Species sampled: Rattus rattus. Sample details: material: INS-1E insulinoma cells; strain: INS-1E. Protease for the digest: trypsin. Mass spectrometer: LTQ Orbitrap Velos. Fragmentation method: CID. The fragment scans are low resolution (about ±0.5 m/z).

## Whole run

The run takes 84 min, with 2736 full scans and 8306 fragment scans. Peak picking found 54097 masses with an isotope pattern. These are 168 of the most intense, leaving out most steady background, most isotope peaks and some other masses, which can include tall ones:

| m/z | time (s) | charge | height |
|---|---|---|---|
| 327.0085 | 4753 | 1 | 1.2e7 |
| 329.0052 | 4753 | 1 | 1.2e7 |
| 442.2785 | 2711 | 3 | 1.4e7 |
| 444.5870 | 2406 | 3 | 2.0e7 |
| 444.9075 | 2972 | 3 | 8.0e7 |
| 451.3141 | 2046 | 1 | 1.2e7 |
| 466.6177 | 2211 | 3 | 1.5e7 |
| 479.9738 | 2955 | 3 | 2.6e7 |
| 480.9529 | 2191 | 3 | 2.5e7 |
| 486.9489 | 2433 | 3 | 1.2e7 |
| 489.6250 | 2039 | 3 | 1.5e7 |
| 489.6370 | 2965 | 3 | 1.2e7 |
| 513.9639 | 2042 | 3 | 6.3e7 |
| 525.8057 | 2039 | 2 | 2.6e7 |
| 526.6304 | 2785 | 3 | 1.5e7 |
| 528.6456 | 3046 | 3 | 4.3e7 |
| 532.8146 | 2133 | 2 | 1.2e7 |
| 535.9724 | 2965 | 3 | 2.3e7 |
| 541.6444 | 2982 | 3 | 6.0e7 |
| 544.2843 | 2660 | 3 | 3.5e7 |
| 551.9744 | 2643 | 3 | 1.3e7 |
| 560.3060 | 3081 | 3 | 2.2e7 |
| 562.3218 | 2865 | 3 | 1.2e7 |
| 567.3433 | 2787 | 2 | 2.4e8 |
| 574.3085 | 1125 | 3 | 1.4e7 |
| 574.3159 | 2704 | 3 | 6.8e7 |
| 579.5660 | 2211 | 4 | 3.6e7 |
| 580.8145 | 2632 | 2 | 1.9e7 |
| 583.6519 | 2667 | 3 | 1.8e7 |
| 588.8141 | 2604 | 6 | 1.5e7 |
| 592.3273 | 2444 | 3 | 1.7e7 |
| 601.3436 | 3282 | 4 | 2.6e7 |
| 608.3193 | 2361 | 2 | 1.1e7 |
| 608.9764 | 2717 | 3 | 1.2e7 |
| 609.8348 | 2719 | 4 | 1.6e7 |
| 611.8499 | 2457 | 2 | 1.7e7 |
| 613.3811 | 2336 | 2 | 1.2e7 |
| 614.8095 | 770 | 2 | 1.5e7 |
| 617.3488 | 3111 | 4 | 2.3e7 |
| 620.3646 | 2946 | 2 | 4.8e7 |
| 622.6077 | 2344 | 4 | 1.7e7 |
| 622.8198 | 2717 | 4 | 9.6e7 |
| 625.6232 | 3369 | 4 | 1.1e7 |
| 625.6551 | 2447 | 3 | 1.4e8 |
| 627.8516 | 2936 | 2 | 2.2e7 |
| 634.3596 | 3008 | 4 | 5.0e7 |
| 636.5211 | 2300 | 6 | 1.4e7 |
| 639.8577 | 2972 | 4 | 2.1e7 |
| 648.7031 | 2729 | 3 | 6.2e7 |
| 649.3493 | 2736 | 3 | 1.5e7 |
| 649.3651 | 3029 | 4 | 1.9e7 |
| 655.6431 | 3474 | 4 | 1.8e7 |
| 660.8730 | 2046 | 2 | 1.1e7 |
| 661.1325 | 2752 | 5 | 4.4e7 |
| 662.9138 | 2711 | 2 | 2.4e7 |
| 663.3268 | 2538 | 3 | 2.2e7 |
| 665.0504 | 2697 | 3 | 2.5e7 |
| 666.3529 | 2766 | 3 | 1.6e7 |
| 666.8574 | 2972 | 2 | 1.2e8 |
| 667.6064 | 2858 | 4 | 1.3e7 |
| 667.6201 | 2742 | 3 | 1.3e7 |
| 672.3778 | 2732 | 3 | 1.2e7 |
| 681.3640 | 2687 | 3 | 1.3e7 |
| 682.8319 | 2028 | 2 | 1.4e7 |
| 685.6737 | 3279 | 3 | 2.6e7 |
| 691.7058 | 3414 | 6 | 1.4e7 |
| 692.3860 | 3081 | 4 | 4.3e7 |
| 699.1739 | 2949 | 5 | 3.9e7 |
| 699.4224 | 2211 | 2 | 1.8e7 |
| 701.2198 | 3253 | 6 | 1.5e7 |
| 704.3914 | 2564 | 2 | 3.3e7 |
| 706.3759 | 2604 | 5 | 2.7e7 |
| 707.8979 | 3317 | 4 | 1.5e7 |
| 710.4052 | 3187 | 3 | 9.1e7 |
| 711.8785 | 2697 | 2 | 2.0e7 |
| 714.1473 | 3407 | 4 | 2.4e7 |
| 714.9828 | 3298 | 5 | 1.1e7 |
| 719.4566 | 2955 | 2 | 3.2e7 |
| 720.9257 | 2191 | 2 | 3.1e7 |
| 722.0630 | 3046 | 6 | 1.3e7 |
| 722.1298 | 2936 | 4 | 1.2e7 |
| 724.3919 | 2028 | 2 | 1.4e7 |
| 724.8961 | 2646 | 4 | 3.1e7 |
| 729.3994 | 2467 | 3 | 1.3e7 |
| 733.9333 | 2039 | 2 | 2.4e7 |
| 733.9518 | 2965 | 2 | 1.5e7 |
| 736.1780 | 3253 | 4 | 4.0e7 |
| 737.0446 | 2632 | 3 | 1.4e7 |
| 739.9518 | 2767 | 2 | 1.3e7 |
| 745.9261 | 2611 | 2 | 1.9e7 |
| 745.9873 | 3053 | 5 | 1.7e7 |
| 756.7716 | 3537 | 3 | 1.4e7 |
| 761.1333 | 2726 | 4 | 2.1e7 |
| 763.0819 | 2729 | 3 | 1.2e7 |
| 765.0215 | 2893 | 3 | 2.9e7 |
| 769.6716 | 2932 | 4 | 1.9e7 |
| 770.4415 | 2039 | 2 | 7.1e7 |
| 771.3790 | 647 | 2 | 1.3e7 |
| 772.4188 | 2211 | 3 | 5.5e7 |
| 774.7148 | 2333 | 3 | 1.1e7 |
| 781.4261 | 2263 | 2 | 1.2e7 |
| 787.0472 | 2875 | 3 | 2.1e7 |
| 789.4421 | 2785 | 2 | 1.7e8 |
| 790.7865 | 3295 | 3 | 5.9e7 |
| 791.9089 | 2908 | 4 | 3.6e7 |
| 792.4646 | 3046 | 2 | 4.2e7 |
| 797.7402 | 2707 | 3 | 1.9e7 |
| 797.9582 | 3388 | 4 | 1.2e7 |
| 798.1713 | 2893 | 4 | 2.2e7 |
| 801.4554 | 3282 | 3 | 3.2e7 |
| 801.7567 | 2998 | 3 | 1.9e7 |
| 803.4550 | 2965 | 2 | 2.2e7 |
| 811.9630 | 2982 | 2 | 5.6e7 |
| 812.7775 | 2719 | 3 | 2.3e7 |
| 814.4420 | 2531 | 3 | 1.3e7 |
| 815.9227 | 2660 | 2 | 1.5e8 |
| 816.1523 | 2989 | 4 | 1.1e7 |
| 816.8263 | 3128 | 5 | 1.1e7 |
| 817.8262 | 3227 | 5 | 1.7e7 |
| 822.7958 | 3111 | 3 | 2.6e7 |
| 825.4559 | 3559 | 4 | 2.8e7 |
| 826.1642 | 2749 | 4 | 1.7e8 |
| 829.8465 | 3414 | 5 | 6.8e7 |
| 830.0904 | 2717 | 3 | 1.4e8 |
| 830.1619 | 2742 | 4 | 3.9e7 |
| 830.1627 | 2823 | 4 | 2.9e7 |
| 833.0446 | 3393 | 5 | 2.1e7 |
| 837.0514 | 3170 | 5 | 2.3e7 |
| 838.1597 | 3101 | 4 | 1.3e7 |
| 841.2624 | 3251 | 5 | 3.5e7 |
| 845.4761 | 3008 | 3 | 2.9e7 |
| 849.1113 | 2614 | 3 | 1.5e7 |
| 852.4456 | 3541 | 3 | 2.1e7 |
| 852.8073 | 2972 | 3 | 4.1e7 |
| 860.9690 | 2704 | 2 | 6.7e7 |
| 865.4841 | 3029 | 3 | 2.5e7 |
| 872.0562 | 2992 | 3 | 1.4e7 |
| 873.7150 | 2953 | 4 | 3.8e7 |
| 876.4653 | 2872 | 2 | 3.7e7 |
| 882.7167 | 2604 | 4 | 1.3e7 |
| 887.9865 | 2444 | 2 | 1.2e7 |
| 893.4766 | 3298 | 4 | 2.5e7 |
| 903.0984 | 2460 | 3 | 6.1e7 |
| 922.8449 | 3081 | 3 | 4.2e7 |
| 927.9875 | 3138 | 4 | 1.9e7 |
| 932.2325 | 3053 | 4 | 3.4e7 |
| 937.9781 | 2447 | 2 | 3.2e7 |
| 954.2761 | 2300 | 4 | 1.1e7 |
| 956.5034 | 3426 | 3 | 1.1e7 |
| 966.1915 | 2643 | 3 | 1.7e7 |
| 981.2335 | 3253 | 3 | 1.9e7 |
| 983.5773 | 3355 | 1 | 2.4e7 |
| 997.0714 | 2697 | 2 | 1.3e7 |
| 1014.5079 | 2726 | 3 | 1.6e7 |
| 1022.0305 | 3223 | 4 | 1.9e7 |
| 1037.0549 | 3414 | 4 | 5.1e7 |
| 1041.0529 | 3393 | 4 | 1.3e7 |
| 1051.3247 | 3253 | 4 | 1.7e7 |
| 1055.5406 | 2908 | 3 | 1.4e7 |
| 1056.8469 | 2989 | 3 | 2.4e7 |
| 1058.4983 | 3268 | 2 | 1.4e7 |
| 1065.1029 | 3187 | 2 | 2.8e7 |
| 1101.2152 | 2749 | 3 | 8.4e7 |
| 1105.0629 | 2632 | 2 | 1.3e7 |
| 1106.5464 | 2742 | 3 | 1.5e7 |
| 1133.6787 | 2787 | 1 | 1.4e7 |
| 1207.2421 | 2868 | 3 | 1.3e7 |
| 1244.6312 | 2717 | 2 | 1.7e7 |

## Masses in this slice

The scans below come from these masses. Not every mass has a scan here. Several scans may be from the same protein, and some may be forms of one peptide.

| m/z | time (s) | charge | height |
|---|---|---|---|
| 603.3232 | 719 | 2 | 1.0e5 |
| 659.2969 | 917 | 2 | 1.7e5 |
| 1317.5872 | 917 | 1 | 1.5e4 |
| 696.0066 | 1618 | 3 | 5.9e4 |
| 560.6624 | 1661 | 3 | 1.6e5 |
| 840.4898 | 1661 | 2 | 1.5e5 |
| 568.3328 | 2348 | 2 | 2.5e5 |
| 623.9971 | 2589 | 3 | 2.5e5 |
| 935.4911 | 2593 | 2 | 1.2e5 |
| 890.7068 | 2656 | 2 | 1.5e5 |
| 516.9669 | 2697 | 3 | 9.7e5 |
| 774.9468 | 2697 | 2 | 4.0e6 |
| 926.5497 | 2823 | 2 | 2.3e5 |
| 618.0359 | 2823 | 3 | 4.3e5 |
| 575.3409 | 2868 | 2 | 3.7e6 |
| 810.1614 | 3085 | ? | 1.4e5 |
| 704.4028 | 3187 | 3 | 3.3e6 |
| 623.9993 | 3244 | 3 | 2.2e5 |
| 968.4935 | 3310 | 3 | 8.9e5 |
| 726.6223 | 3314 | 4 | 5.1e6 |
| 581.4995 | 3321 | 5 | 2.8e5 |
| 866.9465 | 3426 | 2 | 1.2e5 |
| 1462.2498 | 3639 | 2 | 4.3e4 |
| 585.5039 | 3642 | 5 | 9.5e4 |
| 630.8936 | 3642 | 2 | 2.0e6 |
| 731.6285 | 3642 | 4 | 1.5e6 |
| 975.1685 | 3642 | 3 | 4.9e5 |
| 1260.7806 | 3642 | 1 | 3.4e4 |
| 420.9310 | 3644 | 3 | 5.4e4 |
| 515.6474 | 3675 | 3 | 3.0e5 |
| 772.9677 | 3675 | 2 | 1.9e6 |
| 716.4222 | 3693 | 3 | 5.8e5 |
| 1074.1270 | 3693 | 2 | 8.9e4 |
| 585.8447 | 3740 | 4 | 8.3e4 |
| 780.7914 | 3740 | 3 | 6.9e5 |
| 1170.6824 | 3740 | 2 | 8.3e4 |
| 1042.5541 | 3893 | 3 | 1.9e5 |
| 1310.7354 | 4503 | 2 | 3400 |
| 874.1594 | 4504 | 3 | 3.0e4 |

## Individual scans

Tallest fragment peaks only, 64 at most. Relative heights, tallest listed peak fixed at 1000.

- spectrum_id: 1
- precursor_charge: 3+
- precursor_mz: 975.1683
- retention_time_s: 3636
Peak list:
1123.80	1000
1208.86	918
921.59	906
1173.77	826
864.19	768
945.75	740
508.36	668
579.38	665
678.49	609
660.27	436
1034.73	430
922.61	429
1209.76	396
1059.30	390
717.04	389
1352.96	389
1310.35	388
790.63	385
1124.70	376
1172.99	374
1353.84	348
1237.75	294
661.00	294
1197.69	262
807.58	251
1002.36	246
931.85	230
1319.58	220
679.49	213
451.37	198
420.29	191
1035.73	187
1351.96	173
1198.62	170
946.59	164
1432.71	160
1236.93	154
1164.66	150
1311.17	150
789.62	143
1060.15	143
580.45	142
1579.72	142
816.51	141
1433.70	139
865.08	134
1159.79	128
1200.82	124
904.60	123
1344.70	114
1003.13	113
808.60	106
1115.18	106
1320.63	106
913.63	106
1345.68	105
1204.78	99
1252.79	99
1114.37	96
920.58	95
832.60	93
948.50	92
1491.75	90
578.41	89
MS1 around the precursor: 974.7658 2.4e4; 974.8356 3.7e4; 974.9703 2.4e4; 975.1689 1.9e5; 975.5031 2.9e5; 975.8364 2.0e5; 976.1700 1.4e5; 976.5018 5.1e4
Match: [iTRAQ8plex]-DGTTHSTSLDLFM[Oxidation]YLNEVAGK[iTRAQ8plex] [very strong]
Explained peaks:
451.37 y1
508.36 y2
579.38 y3
678.49 y4
807.58 y5
921.59 y6
1034.73 y7
1197.69 y8
1344.70 y9
1491.75 y10
1173.77 y18++
1252.79 y20++
420.29 b1
578.41 b3
816.51 b5
1204.78 b9
1319.58 b10
660.27 b10++
1432.71 b11
717.04 b11++
1579.72 b12
790.63 b12++
864.19 b13++
945.75 b14++
1059.30 b16++
1123.80 b17++
1172.99 b18++
1208.86 b19++
904.60 y6-NH3
1002.36 b15++ or y15-H2O++
580.45 y3 13C
808.60 y5 13C
922.61 y6 13C
1035.73 y7 13C
1198.62 y8 13C
1320.63 b10 13C
1345.68 y9 13C
1433.70 b11 13C

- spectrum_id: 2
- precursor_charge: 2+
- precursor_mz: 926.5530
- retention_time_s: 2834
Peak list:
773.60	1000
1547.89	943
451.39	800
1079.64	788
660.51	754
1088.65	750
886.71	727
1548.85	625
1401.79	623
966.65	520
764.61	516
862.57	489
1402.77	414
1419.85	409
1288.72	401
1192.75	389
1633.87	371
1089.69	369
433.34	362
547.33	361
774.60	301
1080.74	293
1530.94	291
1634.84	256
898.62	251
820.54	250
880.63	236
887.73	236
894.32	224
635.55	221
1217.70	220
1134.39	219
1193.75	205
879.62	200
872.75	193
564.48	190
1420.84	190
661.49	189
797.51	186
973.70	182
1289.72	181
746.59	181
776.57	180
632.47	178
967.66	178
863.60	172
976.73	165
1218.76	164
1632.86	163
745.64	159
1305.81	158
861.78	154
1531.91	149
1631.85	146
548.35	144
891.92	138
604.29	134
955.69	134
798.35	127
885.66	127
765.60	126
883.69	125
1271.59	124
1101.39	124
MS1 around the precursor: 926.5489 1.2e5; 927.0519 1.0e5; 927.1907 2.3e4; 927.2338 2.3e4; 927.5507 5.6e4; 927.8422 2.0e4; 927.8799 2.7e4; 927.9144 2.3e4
Match: [iTRAQ8plex]-QNLILSDEAIK[iTRAQ8plex] [very strong]
Explained peaks:
451.39 y1
564.48 y2
635.55 y3
764.61 y4
879.62 y5
966.65 y6
1079.64 y7
1192.75 y8
1305.81 y9
1419.85 y10
433.34 b1
547.33 b2
660.51 b3
773.60 b4
886.71 b5
973.70 b6
1088.65 b7
1217.70 b8
1288.72 b9
1401.79 b10
746.59 y4-H2O
862.57 y5-NH3
955.69 b6-H2O
632.47 a3
548.35 b2 13C
661.49 b3 13C
765.60 y4 13C
774.60 b4 13C
863.60 y5-NH3 13C
887.73 b5 13C
967.66 y6 13C
1080.74 y7 13C
1089.69 b7 13C
1193.75 y8 13C
1218.76 b8 13C
1289.72 b9 13C
1402.77 b10 13C
1420.84 y10 13C

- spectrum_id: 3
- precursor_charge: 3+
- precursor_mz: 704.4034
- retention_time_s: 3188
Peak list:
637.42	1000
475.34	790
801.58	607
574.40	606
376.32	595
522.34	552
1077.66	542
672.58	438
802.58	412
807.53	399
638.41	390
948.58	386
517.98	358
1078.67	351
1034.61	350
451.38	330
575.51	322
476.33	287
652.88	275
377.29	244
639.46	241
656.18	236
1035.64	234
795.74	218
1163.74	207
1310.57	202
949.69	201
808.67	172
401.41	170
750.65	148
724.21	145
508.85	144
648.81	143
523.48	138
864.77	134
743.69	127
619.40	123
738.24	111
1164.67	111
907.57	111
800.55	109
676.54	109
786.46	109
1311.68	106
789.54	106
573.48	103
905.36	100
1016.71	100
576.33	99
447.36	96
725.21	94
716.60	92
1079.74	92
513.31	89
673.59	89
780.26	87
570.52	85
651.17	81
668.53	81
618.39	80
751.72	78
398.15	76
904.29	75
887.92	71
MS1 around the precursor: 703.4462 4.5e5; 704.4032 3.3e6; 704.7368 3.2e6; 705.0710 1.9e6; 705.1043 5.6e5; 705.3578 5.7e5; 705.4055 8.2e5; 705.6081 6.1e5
Match: [iTRAQ8plex]-AVVQVFEGTS[Dehydrated]GIDAK[iTRAQ8plex] [weak] or [iTRAQ8plex]-AVVQVFEGT[Dehydrated]SGIDAK[iTRAQ8plex] [very weak]
Explained peaks (best match):
451.38 y1
522.34 y2
637.42 y3
750.65 y4
807.53 y5
1034.61 y8
517.98 y8++
1163.74 y9
656.18 y10++
376.32 b1
475.34 b2
574.40 b3
801.58 b5
948.58 b6
1077.66 b7
618.39 b9++
652.88 b10++
738.24 b12++
795.74 b13++
619.40 y3-H2O
789.54 y5-H2O
508.85 y8-H2O++
573.48 y9-H2O++
672.58 b11-H2O++
786.46 b13-H2O++
447.36 a2
476.33 b2 13C
523.48 y2 13C
638.41 y3 13C
751.72 y4 13C
808.67 y5 13C
949.69 b6 13C
1035.64 y8 13C
1078.67 b7 13C
1164.67 y9 13C

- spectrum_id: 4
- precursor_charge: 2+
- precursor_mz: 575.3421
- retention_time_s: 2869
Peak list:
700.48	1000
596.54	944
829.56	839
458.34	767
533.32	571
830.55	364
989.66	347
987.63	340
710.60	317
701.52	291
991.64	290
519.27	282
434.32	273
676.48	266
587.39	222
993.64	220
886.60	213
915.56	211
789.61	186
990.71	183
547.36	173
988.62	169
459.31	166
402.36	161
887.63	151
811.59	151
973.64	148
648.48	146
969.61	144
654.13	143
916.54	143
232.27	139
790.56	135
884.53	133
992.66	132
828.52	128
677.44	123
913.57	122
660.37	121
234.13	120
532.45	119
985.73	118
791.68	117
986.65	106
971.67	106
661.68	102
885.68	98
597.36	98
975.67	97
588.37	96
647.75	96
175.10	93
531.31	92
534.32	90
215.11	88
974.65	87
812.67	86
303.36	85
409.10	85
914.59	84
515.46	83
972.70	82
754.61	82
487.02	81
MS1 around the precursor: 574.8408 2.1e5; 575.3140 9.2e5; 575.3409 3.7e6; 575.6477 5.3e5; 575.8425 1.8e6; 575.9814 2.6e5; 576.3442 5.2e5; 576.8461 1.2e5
Match: unassigned

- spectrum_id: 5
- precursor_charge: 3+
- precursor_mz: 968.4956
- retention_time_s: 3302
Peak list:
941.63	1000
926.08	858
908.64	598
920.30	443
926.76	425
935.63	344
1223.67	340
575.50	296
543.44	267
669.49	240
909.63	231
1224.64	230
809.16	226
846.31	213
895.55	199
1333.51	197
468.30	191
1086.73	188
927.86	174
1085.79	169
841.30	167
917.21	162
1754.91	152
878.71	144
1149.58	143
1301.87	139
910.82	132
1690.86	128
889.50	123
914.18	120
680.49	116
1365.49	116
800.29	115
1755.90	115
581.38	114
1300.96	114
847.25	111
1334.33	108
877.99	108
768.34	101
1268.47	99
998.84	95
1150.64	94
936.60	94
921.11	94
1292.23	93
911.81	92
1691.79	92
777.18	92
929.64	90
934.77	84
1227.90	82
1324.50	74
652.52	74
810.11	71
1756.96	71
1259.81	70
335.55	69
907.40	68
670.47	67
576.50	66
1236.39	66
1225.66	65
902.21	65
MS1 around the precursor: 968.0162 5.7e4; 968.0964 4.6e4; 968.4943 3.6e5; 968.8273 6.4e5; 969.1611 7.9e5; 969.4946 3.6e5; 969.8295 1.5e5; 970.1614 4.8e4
Match: [iTRAQ8plex]-YLVLDEADRM[Oxidation]LDM[Oxidation]GFEPQIRR [strong]
Explained peaks:
669.49 y5
335.55 y5++
1149.58 y9
575.50 y9++
841.30 y13++
998.84 y16++
468.30 b1
581.38 b2
680.49 b3
908.64 b5
1223.67 b8
1754.91 b12
877.99 b12++
1365.49 b20++
889.50 y14-H2O++
670.47 y5 13C
909.63 b5 13C
1150.64 y9 13C
1224.64 b8 13C
1755.90 b12 13C

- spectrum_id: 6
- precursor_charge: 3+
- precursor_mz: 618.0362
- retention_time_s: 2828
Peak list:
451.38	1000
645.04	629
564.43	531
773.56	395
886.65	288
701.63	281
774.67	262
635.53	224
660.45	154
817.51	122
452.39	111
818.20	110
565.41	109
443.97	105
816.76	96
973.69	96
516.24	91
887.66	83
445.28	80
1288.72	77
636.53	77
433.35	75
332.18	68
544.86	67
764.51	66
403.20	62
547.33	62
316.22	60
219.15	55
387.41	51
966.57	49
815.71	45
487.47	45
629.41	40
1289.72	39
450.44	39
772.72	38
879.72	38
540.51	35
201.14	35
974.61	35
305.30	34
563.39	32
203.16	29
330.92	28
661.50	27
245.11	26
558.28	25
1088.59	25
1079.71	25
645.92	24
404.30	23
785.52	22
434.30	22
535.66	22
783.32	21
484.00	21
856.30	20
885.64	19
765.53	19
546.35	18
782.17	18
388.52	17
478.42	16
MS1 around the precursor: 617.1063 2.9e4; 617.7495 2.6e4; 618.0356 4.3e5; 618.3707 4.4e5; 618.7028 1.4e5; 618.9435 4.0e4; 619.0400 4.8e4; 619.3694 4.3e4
Same neutral mass as scan 2, in a different charge state and at about the same time. Shared peaks include scan 2's b7, b9, y1, y2, y3, y4, y6 and y7.
Match: [iTRAQ8plex]-QNLILSDEAIK[iTRAQ8plex] [very strong]
Explained peaks:
451.38 y1
564.43 y2
635.53 y3
764.51 y4
966.57 y6
484.00 y6++
1079.71 y7
540.51 y7++
547.33 b2
660.45 b3
773.56 b4
886.65 b5
443.97 b5++
973.69 b6
487.47 b6++
1088.59 b7
544.86 b7++
1288.72 b9
645.04 b9++
701.63 b10++ or y10-H2O++
452.39 y1 13C
565.41 y2 13C
636.53 y3 13C
661.50 b3 13C
765.53 y4 13C
887.66 b5 13C
974.61 b6 13C
1289.72 b9 13C

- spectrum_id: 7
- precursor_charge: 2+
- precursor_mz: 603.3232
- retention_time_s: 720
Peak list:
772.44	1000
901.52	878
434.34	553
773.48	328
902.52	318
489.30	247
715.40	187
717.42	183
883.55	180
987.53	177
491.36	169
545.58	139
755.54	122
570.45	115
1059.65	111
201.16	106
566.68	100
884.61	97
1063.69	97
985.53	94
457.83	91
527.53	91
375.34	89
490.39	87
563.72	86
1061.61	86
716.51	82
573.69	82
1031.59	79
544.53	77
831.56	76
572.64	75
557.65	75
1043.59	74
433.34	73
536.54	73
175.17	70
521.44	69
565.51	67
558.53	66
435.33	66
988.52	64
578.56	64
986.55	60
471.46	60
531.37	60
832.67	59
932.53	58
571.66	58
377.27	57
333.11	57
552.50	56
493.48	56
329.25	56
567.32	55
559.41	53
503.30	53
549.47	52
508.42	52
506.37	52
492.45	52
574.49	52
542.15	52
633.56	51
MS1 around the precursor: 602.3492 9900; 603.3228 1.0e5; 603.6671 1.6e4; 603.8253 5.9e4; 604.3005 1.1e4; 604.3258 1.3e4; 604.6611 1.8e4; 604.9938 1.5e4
Match: [iTRAQ8plex]-EGPENTVR [very strong]
Explained peaks:
175.17 y1
375.34 y3
489.30 y4
715.40 y6
772.44 y7
434.34 b1
491.36 b2
717.42 b4
831.56 b5
932.53 b6
1031.59 b7
570.45 b3-H2O
435.33 b1 13C
490.39 y4 13C
492.45 b2 13C
716.51 y6 13C
773.48 y7 13C

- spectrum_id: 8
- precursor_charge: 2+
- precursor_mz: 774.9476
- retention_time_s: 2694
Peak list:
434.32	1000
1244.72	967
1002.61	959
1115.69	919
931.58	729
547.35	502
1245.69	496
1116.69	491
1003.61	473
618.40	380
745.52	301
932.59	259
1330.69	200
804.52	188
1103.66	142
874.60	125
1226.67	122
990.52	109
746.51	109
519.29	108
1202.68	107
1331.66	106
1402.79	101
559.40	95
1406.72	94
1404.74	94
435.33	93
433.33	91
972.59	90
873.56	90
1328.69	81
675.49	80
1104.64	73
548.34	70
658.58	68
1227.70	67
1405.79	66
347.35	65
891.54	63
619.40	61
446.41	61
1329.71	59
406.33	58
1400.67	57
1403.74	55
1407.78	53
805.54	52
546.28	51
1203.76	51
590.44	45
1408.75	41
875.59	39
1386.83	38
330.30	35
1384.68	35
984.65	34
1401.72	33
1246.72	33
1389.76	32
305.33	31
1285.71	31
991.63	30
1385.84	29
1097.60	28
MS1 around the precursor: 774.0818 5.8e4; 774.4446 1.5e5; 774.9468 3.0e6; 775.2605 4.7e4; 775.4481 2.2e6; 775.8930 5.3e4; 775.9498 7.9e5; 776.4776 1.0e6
Match: [iTRAQ8plex]-EIAGESVLVTAR [very strong]
Explained peaks:
347.35 y3
446.41 y4
559.40 y5
658.58 y6
745.52 y7
874.60 y8
931.58 y9
1002.61 y10
1115.69 y11
434.32 b1
547.35 b2
618.40 b3
675.49 b4
804.52 b5
891.54 b6
990.52 b7
1103.66 b8
1202.68 b9
984.65 y10-H2O
1097.60 y11-H2O
873.56 b6-H2O
972.59 b7-H2O
1285.71 b10-H2O
406.33 a1
519.29 a2
590.44 a3
435.33 b1 13C
548.34 b2 13C
619.40 b3 13C
746.51 y7 13C
805.54 b5 13C
875.59 y8 13C
932.59 y9 13C
991.63 b7 13C
1003.61 y10 13C
1104.64 b8 13C
1116.69 y11 13C
1203.76 b9 13C

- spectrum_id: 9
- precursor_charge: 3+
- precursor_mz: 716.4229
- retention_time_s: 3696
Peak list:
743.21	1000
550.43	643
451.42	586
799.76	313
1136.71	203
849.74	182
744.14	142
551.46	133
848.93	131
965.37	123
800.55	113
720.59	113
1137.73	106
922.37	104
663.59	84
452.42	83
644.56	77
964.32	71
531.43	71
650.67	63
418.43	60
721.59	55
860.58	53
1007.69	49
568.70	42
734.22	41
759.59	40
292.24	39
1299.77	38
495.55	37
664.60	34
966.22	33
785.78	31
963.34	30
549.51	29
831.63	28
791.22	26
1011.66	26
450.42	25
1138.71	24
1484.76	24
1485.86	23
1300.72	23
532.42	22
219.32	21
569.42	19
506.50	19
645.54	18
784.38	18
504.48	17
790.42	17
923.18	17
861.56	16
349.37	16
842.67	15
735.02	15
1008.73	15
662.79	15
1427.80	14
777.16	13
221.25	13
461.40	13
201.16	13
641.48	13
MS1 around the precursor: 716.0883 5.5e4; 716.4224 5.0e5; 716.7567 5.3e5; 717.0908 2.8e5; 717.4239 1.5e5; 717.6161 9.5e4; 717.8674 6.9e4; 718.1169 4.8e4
Match: [iTRAQ8plex]-LLLDTFEYQGLVK[iTRAQ8plex] [very strong]
Explained peaks:
451.42 y1
550.43 y2
663.59 y3
720.59 y4
1011.66 y6
418.43 b1
531.43 b2
644.56 b3
759.59 b4
860.58 b5
1007.69 b6
1136.71 b7
1299.77 b8
650.67 b8++
1484.76 b10
743.21 b10++
799.76 b11++
848.93 b12++
831.63 y5-NH3
495.55 b6-H2O++
734.22 b10-H2O++
452.42 y1 13C
551.46 y2 13C
664.60 y3 13C
721.59 y4 13C
861.56 b5 13C
1008.73 b6 13C
1137.73 b7 13C
1300.72 b8 13C

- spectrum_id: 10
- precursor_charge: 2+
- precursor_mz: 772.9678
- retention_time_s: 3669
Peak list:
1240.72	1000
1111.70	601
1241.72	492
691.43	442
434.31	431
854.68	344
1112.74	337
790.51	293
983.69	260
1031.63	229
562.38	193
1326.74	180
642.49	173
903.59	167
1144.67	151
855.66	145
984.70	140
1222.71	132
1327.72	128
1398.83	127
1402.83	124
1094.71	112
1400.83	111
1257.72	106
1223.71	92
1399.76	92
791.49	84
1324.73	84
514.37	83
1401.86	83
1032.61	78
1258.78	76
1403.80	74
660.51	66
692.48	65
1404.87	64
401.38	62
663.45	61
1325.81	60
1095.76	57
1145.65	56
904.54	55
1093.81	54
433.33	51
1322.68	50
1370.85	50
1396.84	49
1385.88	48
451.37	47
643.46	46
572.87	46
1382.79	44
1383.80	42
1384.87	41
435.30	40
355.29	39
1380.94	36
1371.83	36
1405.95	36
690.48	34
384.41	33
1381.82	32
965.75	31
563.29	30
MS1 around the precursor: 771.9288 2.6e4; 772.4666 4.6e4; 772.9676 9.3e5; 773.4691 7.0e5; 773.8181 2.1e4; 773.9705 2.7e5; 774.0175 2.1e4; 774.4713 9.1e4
Match: [iTRAQ8plex]-EQEVLQLLIR [very strong]
Explained peaks:
401.38 y3
514.37 y4
642.49 y5
854.68 y7
983.69 y8
1111.70 y9
434.31 b1
562.38 b2
691.43 b3
790.51 b4
903.59 b5
1031.63 b6
1144.67 b7
1257.72 b8
1370.85 b9
384.41 y3-NH3
965.75 y8-H2O
1093.81 y9-H2O
1094.71 y9-NH3
1240.72 b8-NH3
663.45 a3
435.30 b1 13C
563.29 b2 13C
643.46 y5 13C
692.48 b3 13C
791.49 b4 13C
855.66 y7 13C
904.54 b5 13C
984.70 y8 13C
1032.61 b6 13C
1095.76 y9-NH3 13C
1112.74 y9 13C
1145.65 b7 13C
1241.72 b8-NH3 13C
1258.78 b8 13C
1371.83 b9 13C

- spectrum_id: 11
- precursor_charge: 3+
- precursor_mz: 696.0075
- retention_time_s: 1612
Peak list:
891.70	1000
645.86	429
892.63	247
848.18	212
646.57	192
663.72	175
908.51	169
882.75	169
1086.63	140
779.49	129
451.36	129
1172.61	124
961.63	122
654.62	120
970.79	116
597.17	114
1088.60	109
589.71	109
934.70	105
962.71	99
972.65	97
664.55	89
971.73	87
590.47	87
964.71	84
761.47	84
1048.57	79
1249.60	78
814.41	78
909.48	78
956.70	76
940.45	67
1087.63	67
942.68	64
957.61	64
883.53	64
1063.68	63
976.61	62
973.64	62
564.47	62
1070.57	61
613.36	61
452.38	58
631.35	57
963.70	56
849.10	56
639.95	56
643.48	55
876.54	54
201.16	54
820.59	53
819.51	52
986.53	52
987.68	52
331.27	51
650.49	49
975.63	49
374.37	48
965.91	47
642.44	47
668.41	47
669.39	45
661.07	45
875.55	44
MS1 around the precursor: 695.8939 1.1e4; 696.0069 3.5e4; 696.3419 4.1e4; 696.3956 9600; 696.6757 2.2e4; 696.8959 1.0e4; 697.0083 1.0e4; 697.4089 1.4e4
Match: [iTRAQ8plex]-SGGSGEEISFQENERR [strong]
Explained peaks:
331.27 y2
589.71 y9++
654.62 y10++
819.51 y14++
848.18 y15++
650.49 b5
779.49 b6
908.51 b7
956.70 b15++
761.47 b6-H2O
909.48 b7 13C

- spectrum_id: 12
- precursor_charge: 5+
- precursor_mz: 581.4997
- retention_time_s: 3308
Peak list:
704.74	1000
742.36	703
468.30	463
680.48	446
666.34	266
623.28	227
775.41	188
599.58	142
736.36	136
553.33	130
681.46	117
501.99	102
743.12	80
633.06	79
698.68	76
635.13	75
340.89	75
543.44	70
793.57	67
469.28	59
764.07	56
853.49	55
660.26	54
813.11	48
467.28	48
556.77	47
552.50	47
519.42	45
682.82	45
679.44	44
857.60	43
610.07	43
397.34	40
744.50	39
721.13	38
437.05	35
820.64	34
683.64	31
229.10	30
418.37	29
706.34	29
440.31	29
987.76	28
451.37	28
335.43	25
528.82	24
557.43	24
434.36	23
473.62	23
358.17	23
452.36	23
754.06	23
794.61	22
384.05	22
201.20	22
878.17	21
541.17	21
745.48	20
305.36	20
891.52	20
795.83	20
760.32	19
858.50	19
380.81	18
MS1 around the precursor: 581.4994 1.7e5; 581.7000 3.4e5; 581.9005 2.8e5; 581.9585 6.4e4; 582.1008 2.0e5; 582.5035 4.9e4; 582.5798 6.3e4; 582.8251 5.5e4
The same neutral mass as scan 5, in a different charge state and at about the same time. Shared peaks include that scan's b1, b3 and b12++.
Match: [iTRAQ8plex]-YLVLDEADRM[Oxidation]LDM[Oxidation]GFEPQIRR [very strong]
Explained peaks:
501.99 y8++
633.06 y10++
599.58 y14+++
623.28 y15+++
666.34 y16+++
704.74 y17+++
742.36 y18+++
468.30 b1
680.48 b3
793.57 b4
764.07 b10++
820.64 b11++
878.17 b12++
440.31 a1
553.33 a2
775.41 y19+++ or b4-H2O
469.28 b1 13C
681.46 b3 13C
794.61 b4 13C

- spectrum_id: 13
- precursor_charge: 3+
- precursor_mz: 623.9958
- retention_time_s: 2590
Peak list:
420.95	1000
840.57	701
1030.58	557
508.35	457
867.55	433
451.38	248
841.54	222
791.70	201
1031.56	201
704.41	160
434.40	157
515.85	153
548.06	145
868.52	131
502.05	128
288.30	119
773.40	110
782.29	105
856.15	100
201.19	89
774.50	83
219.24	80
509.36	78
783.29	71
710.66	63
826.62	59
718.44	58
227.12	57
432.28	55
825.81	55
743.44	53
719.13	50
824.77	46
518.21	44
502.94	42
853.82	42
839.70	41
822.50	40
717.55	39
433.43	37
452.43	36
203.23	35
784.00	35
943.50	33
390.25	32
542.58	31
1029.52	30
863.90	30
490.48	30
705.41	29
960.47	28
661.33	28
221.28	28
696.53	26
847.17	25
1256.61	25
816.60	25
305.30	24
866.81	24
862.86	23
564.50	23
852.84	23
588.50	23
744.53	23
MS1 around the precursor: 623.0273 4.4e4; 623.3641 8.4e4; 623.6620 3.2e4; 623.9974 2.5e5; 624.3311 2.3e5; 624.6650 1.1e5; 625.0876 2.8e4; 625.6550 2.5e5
Match: [iTRAQ8plex]-NVADYYPEYK[iTRAQ8plex] [very strong]
Explained peaks:
451.38 y1
743.44 y3
840.57 y4
420.95 y4++
502.05 y5++
704.41 b4
867.55 b5
434.40 b5++
1030.58 b6
515.85 b6++
564.50 b7++
1256.61 b8
822.50 y4-H2O
490.48 a2
452.43 y1 13C
705.41 b4 13C
744.53 y3 13C
841.54 y4 13C
868.52 b5 13C
1031.56 b6 13C

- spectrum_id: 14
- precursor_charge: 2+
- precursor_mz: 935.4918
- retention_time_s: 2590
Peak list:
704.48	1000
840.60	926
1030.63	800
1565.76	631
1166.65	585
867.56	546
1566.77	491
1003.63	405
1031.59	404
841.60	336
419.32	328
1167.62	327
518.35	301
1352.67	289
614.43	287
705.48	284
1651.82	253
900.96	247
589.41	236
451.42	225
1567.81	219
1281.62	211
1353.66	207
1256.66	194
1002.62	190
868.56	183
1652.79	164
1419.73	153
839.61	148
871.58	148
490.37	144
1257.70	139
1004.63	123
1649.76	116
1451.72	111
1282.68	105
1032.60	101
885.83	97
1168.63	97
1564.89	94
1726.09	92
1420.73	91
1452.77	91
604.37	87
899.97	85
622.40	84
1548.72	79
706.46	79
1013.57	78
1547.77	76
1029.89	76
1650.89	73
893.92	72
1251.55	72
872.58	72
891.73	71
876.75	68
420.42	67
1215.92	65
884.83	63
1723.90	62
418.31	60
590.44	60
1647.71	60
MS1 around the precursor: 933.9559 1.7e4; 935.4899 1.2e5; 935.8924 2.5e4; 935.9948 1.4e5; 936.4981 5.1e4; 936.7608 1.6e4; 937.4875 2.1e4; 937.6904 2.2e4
The same neutral mass as scan 13, at another charge and at about the same time. Shared peaks include scan 13's b4, b5, b6, b8, y1 and y4.
Match: [iTRAQ8plex]-NVADYYPEYK[iTRAQ8plex] [very strong]
Explained peaks:
451.42 y1
614.43 y2
840.60 y4
1003.63 y5
1166.65 y6
1281.62 y7
1352.67 y8
1451.72 y9
419.32 b1
518.35 b2
589.41 b3
704.48 b4
867.56 b5
1030.63 b6
1256.66 b8
1419.73 b9
1013.57 b6-NH3
490.37 a2
420.42 b1 13C
590.44 b3 13C
705.48 b4 13C
841.60 y4 13C
868.56 b5 13C
1004.63 y5 13C
1031.59 b6 13C
1167.62 y6 13C
1257.70 b8 13C
1282.68 y7 13C
1353.66 y8 13C
1420.73 b9 13C
1452.77 y9 13C

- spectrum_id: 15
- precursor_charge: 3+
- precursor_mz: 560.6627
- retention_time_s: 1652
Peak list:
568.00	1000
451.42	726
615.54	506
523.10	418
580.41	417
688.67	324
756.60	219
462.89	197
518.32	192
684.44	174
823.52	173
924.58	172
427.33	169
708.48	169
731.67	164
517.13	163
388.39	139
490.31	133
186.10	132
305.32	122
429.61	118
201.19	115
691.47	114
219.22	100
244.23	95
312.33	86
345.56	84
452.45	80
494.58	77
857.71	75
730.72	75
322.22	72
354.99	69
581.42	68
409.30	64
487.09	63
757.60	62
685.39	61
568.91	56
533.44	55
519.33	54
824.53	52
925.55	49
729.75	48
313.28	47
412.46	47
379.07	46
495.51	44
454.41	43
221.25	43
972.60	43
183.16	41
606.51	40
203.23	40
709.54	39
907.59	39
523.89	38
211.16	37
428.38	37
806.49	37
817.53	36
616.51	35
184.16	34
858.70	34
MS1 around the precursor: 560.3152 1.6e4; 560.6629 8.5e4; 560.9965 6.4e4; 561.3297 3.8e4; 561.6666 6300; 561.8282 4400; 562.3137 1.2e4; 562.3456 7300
Match: [Acetyl]-AK[iTRAQ8plex]PLTDQEK[iTRAQ8plex] [very strong]
Explained peaks:
451.42 y1
580.41 y2
708.48 y3
823.52 y4
412.46 y4++
924.58 y5
462.89 y5++
568.00 y7++
523.10 y8+++
756.60 b4
857.71 b5
429.61 b5++
972.60 b6
487.09 b6++
691.47 y3-NH3
806.49 y4-NH3
615.54 b8++ or a3
452.45 y1 13C
581.42 y2 13C
709.54 y3 13C
757.60 b4 13C
824.53 y4 13C
858.70 b5 13C
925.55 y5 13C

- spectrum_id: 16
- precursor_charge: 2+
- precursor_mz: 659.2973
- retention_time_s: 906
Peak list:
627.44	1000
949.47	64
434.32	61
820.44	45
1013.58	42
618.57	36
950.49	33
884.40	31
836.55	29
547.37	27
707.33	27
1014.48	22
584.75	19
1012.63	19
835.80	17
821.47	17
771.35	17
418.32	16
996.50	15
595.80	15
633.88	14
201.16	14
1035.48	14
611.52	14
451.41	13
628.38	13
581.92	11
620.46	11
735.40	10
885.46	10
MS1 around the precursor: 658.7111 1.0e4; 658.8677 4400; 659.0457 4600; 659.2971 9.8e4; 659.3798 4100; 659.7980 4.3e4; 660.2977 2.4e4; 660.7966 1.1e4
Match: [iTRAQ8plex]-ELC[Carbamidomethyl]EC[Carbamidomethyl]M[Oxidation]R [strong]
Explained peaks:
884.40 y6
434.32 b1
547.37 b2
707.33 b3
836.55 b4
996.50 b5
885.46 y6 13C

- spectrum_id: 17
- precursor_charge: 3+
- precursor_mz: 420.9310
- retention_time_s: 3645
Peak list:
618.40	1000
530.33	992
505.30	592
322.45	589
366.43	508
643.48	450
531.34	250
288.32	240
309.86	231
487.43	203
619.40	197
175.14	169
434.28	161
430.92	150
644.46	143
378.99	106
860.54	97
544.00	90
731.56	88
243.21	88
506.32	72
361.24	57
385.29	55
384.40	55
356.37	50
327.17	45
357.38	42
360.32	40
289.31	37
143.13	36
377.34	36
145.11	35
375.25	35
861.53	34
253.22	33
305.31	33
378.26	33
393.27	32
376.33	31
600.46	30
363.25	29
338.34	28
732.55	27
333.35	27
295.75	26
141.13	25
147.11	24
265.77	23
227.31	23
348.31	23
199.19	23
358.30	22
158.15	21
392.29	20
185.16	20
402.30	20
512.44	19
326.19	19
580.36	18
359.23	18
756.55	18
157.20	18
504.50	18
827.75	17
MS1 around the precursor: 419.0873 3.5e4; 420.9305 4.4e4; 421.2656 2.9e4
Match: [iTRAQ8plex]-EALLELLR [strong]
Explained peaks:
175.14 y1
288.32 y2
530.33 y4
265.77 y4++
643.48 y5
322.45 y5++
756.55 y6
378.99 y6++
434.28 b1
505.30 b2
618.40 b3
309.86 b3++
731.56 b4
366.43 b4++
860.54 b5
430.92 b5++
487.43 b6++
544.00 b7++
158.15 y1-NH3
600.46 b3-H2O
506.32 b2 13C
531.34 y4 13C
619.40 b3 13C
644.46 y5 13C
732.55 b4 13C
861.53 b5 13C

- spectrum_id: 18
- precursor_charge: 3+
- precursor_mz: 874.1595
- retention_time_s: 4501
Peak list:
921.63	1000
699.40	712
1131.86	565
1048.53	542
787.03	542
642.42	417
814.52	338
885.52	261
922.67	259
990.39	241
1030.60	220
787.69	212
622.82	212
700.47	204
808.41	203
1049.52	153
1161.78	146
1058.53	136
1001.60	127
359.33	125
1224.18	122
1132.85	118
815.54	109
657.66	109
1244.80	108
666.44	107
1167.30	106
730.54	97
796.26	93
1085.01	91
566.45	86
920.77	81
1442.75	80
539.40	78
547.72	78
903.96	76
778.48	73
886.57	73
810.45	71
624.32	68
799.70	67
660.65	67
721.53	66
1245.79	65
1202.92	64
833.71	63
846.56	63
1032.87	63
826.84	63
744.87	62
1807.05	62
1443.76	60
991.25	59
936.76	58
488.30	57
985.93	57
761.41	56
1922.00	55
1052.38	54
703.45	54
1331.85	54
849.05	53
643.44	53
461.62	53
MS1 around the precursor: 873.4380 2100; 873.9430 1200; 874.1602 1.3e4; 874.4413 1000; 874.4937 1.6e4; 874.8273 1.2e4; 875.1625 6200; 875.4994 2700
Match: [iTRAQ8plex]-TAAFLLPILSQIYADGPGEALR [very strong]
Explained peaks:
359.33 y3
488.30 y4
642.42 y6
699.40 y7
814.52 y8
885.52 y9
1048.53 y10
1161.78 y11
808.41 b5
921.63 b6
566.45 b8++
1244.80 b9
1331.85 b10
666.44 b10++
730.54 b11++
787.03 b12++
1807.05 b14
903.96 b14++
990.39 b16++
1167.30 b20++
624.32 y6-H2O
1030.60 y10-H2O
721.53 b11-H2O++
1131.86 b19++ or b8
643.44 y6 13C
700.47 y7 13C
815.54 y8 13C
886.57 y9 13C
922.67 b6 13C
1049.52 y10 13C
1245.79 b9 13C

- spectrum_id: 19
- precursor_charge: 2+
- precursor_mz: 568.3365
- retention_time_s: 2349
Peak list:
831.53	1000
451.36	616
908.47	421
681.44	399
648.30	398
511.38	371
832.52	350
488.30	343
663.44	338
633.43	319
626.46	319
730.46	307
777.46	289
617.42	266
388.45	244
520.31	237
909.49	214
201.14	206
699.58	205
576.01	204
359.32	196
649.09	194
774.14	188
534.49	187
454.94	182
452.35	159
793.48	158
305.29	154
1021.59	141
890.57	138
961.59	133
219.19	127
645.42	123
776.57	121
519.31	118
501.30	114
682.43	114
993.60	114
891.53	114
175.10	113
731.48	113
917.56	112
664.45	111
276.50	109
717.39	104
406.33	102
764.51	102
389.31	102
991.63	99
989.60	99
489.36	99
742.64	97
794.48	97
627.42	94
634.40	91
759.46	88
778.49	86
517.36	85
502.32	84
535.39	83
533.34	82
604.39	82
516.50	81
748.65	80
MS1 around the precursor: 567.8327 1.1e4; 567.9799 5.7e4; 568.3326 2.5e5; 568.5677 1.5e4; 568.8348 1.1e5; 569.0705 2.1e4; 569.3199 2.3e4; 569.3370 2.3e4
Match: [iTRAQ8plex]-TIEELAR [moderate] or [iTRAQ8plex]-TLEEAIR [very weak]
Explained peaks (best match):
175.10 y1
359.32 y3
488.30 y4
617.42 y5
730.46 y6
406.33 b1
519.31 b2
648.30 b3
777.46 b4
890.57 b5
961.59 b6
501.30 b2-H2O
759.46 b4-H2O
489.36 y4 13C
731.48 y6 13C
778.49 b4 13C

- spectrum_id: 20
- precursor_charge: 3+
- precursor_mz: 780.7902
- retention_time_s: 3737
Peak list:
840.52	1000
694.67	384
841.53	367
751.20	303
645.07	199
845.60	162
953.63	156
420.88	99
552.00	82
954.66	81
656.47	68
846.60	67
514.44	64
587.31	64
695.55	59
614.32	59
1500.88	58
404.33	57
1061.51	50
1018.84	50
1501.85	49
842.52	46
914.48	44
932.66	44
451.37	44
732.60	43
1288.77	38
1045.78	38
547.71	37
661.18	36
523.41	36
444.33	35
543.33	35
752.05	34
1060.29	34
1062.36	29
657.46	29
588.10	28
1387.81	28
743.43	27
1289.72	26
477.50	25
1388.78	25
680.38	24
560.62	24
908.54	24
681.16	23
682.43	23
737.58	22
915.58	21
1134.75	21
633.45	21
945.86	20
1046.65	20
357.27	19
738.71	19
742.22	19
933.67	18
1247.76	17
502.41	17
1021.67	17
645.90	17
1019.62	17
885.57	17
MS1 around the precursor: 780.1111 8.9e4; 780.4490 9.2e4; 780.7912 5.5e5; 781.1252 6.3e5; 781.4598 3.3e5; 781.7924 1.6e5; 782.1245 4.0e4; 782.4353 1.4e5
Match: [iTRAQ8plex]-VTQVLSLGADVLPEYK[iTRAQ8plex] [very strong]
Explained peaks:
451.37 y1
614.32 y2
743.43 y3
840.52 y4
420.88 y4++
953.63 y5
404.33 b1
633.45 b3
732.60 b4
845.60 b5
932.66 b6
1045.78 b7
552.00 b8++
1288.77 b10
645.07 b10++
1387.81 b11
694.67 b11++
1500.88 b12
751.20 b12++
841.53 y4 13C
846.60 b5 13C
933.67 b6 13C
954.66 y5 13C
1046.65 b7 13C
1289.72 b10 13C
1388.78 b11 13C
1501.85 b12 13C

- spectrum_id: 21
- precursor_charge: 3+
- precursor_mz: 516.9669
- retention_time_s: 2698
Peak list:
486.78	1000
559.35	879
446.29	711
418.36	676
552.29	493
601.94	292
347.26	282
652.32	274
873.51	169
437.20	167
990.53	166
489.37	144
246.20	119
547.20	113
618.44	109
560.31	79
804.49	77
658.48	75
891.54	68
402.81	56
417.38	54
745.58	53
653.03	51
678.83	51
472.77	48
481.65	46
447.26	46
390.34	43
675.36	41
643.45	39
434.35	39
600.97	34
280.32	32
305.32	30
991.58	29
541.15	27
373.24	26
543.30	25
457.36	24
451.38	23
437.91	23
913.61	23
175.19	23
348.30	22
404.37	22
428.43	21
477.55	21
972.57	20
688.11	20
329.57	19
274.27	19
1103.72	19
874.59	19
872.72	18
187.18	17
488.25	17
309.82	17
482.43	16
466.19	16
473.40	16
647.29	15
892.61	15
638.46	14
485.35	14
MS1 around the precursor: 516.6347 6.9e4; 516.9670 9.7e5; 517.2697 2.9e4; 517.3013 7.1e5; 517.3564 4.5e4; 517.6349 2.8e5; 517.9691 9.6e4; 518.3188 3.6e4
Same neutral mass as scan 8, at another charge and at about the same time. The peaks in common include that scan's b7, b8, y3, y4, y5, y6, y7 and y8.
Match: [iTRAQ8plex]-EIAGESVLVTAR [very strong]
Explained peaks:
175.19 y1
246.20 y2
347.26 y3
446.29 y4
559.35 y5
280.32 y5++
658.48 y6
745.58 y7
373.24 y7++
874.59 y8
434.35 b1
547.20 b2
618.44 b3
675.36 b4
804.49 b5
891.54 b6
990.53 b7
1103.72 b8
552.29 b8++
601.94 b9++
652.32 b10++
913.61 y9-H2O
457.36 y9-H2O++
873.51 b6-H2O
437.20 b6-H2O++
972.57 b7-H2O
486.78 b7-H2O++
643.45 b10-H2O++
447.26 y4 13C
560.31 y5 13C
892.61 b6 13C
991.58 b7 13C

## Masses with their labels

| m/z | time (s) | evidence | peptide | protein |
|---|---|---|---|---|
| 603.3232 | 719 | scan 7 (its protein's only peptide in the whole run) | [iTRAQ8plex]-EGPENTVR | Aspscr1 (rests on one peptide) |
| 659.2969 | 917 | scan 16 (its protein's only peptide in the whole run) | [iTRAQ8plex]-ELC[Carbamidomethyl]EC[Carbamidomethyl]M[Oxidation]R | Kdm2a (rests on one peptide) |
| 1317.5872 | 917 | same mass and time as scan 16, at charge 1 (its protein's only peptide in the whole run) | [iTRAQ8plex]-ELC[Carbamidomethyl]EC[Carbamidomethyl]M[Oxidation]R | Kdm2a (rests on one peptide) |
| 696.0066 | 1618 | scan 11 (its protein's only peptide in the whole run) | [iTRAQ8plex]-SGGSGEEISFQENERR | Rnf6 (rests on one peptide) |
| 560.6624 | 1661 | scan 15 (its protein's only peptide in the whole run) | [Acetyl]-AK[iTRAQ8plex]PLTDQEK[iTRAQ8plex] | Pygl (rests on one peptide) |
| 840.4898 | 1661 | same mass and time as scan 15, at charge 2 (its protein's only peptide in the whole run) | [Acetyl]-AK[iTRAQ8plex]PLTDQEK[iTRAQ8plex] | Pygl (rests on one peptide) |
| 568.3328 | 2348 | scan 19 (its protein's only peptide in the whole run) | [iTRAQ8plex]-TIEELAR (uncertain) | Tut7, if the peptide is right (rests on one peptide) |
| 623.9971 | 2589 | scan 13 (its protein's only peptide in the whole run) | [iTRAQ8plex]-NVADYYPEYK[iTRAQ8plex] | Atp6v0d1 (rests on one peptide) |
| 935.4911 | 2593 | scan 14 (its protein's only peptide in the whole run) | [iTRAQ8plex]-NVADYYPEYK[iTRAQ8plex] | Atp6v0d1 (rests on one peptide) |
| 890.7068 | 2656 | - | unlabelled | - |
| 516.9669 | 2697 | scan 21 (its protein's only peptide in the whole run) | [iTRAQ8plex]-EIAGESVLVTAR | Tmem219 (rests on one peptide) |
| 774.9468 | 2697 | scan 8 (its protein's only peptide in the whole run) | [iTRAQ8plex]-EIAGESVLVTAR | Tmem219 (rests on one peptide) |
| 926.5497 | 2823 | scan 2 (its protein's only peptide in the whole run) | [iTRAQ8plex]-QNLILSDEAIK[iTRAQ8plex] | Mia3 (rests on one peptide) |
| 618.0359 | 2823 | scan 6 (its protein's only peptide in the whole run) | [iTRAQ8plex]-QNLILSDEAIK[iTRAQ8plex] | Mia3 (rests on one peptide) |
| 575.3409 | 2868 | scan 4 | unlabelled | - |
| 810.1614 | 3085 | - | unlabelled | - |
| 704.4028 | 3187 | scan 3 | [iTRAQ8plex]-AVVQVFEGTS[Dehydrated]GIDAK[iTRAQ8plex] (site uncertain) | Atp6v1b2 |
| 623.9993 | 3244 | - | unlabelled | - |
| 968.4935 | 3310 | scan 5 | [iTRAQ8plex]-YLVLDEADRM[Oxidation]LDM[Oxidation]GFEPQIRR | Ddx3x |
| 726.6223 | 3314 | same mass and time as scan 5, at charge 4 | [iTRAQ8plex]-YLVLDEADRM[Oxidation]LDM[Oxidation]GFEPQIRR | Ddx3x |
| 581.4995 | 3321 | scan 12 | [iTRAQ8plex]-YLVLDEADRM[Oxidation]LDM[Oxidation]GFEPQIRR | Ddx3x |
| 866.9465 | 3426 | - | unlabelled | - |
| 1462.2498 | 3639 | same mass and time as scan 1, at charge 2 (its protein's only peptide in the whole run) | [iTRAQ8plex]-DGTTHSTSLDLFM[Oxidation]YLNEVAGK[iTRAQ8plex] | Ass1 (rests on one peptide) |
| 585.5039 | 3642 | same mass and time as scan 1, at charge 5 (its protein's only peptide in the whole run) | [iTRAQ8plex]-DGTTHSTSLDLFM[Oxidation]YLNEVAGK[iTRAQ8plex] | Ass1 (rests on one peptide) |
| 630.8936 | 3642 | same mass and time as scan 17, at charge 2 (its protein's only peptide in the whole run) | [iTRAQ8plex]-EALLELLR | Bysl (rests on one peptide) |
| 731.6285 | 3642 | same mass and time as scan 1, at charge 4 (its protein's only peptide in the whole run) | [iTRAQ8plex]-DGTTHSTSLDLFM[Oxidation]YLNEVAGK[iTRAQ8plex] | Ass1 (rests on one peptide) |
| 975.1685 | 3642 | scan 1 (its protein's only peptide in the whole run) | [iTRAQ8plex]-DGTTHSTSLDLFM[Oxidation]YLNEVAGK[iTRAQ8plex] | Ass1 (rests on one peptide) |
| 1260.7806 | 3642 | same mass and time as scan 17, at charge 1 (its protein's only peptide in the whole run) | [iTRAQ8plex]-EALLELLR | Bysl (rests on one peptide) |
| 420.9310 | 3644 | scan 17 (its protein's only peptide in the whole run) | [iTRAQ8plex]-EALLELLR | Bysl (rests on one peptide) |
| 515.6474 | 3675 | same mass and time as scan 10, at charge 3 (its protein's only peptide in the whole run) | [iTRAQ8plex]-EQEVLQLLIR | Ankrd50 (rests on one peptide) |
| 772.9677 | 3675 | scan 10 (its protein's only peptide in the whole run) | [iTRAQ8plex]-EQEVLQLLIR | Ankrd50 (rests on one peptide) |
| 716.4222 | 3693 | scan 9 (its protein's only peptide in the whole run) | [iTRAQ8plex]-LLLDTFEYQGLVK[iTRAQ8plex] | Cenpv (rests on one peptide) |
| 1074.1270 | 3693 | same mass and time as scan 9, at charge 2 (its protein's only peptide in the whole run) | [iTRAQ8plex]-LLLDTFEYQGLVK[iTRAQ8plex] | Cenpv (rests on one peptide) |
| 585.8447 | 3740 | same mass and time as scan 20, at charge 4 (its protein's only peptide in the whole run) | [iTRAQ8plex]-VTQVLSLGADVLPEYK[iTRAQ8plex] | Kcnh2 (or a close relative) (rests on one peptide) |
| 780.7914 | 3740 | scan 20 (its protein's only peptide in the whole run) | [iTRAQ8plex]-VTQVLSLGADVLPEYK[iTRAQ8plex] | Kcnh2 (or a close relative) (rests on one peptide) |
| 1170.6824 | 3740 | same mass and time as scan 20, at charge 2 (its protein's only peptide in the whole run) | [iTRAQ8plex]-VTQVLSLGADVLPEYK[iTRAQ8plex] | Kcnh2 (or a close relative) (rests on one peptide) |
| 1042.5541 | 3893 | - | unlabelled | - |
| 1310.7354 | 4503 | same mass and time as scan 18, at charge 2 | [iTRAQ8plex]-TAAFLLPILSQIYADGPGEALR | Ddx3x |
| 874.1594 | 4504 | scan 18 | [iTRAQ8plex]-TAAFLLPILSQIYADGPGEALR | Ddx3x |

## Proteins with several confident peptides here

- Scans 5, 12 and 18: 2 peptides of RNA helicase (Ddx3x, D4ADE8, Rattus norvegicus). These scans cover residues 231-252 and 343-363 of its 662 residues.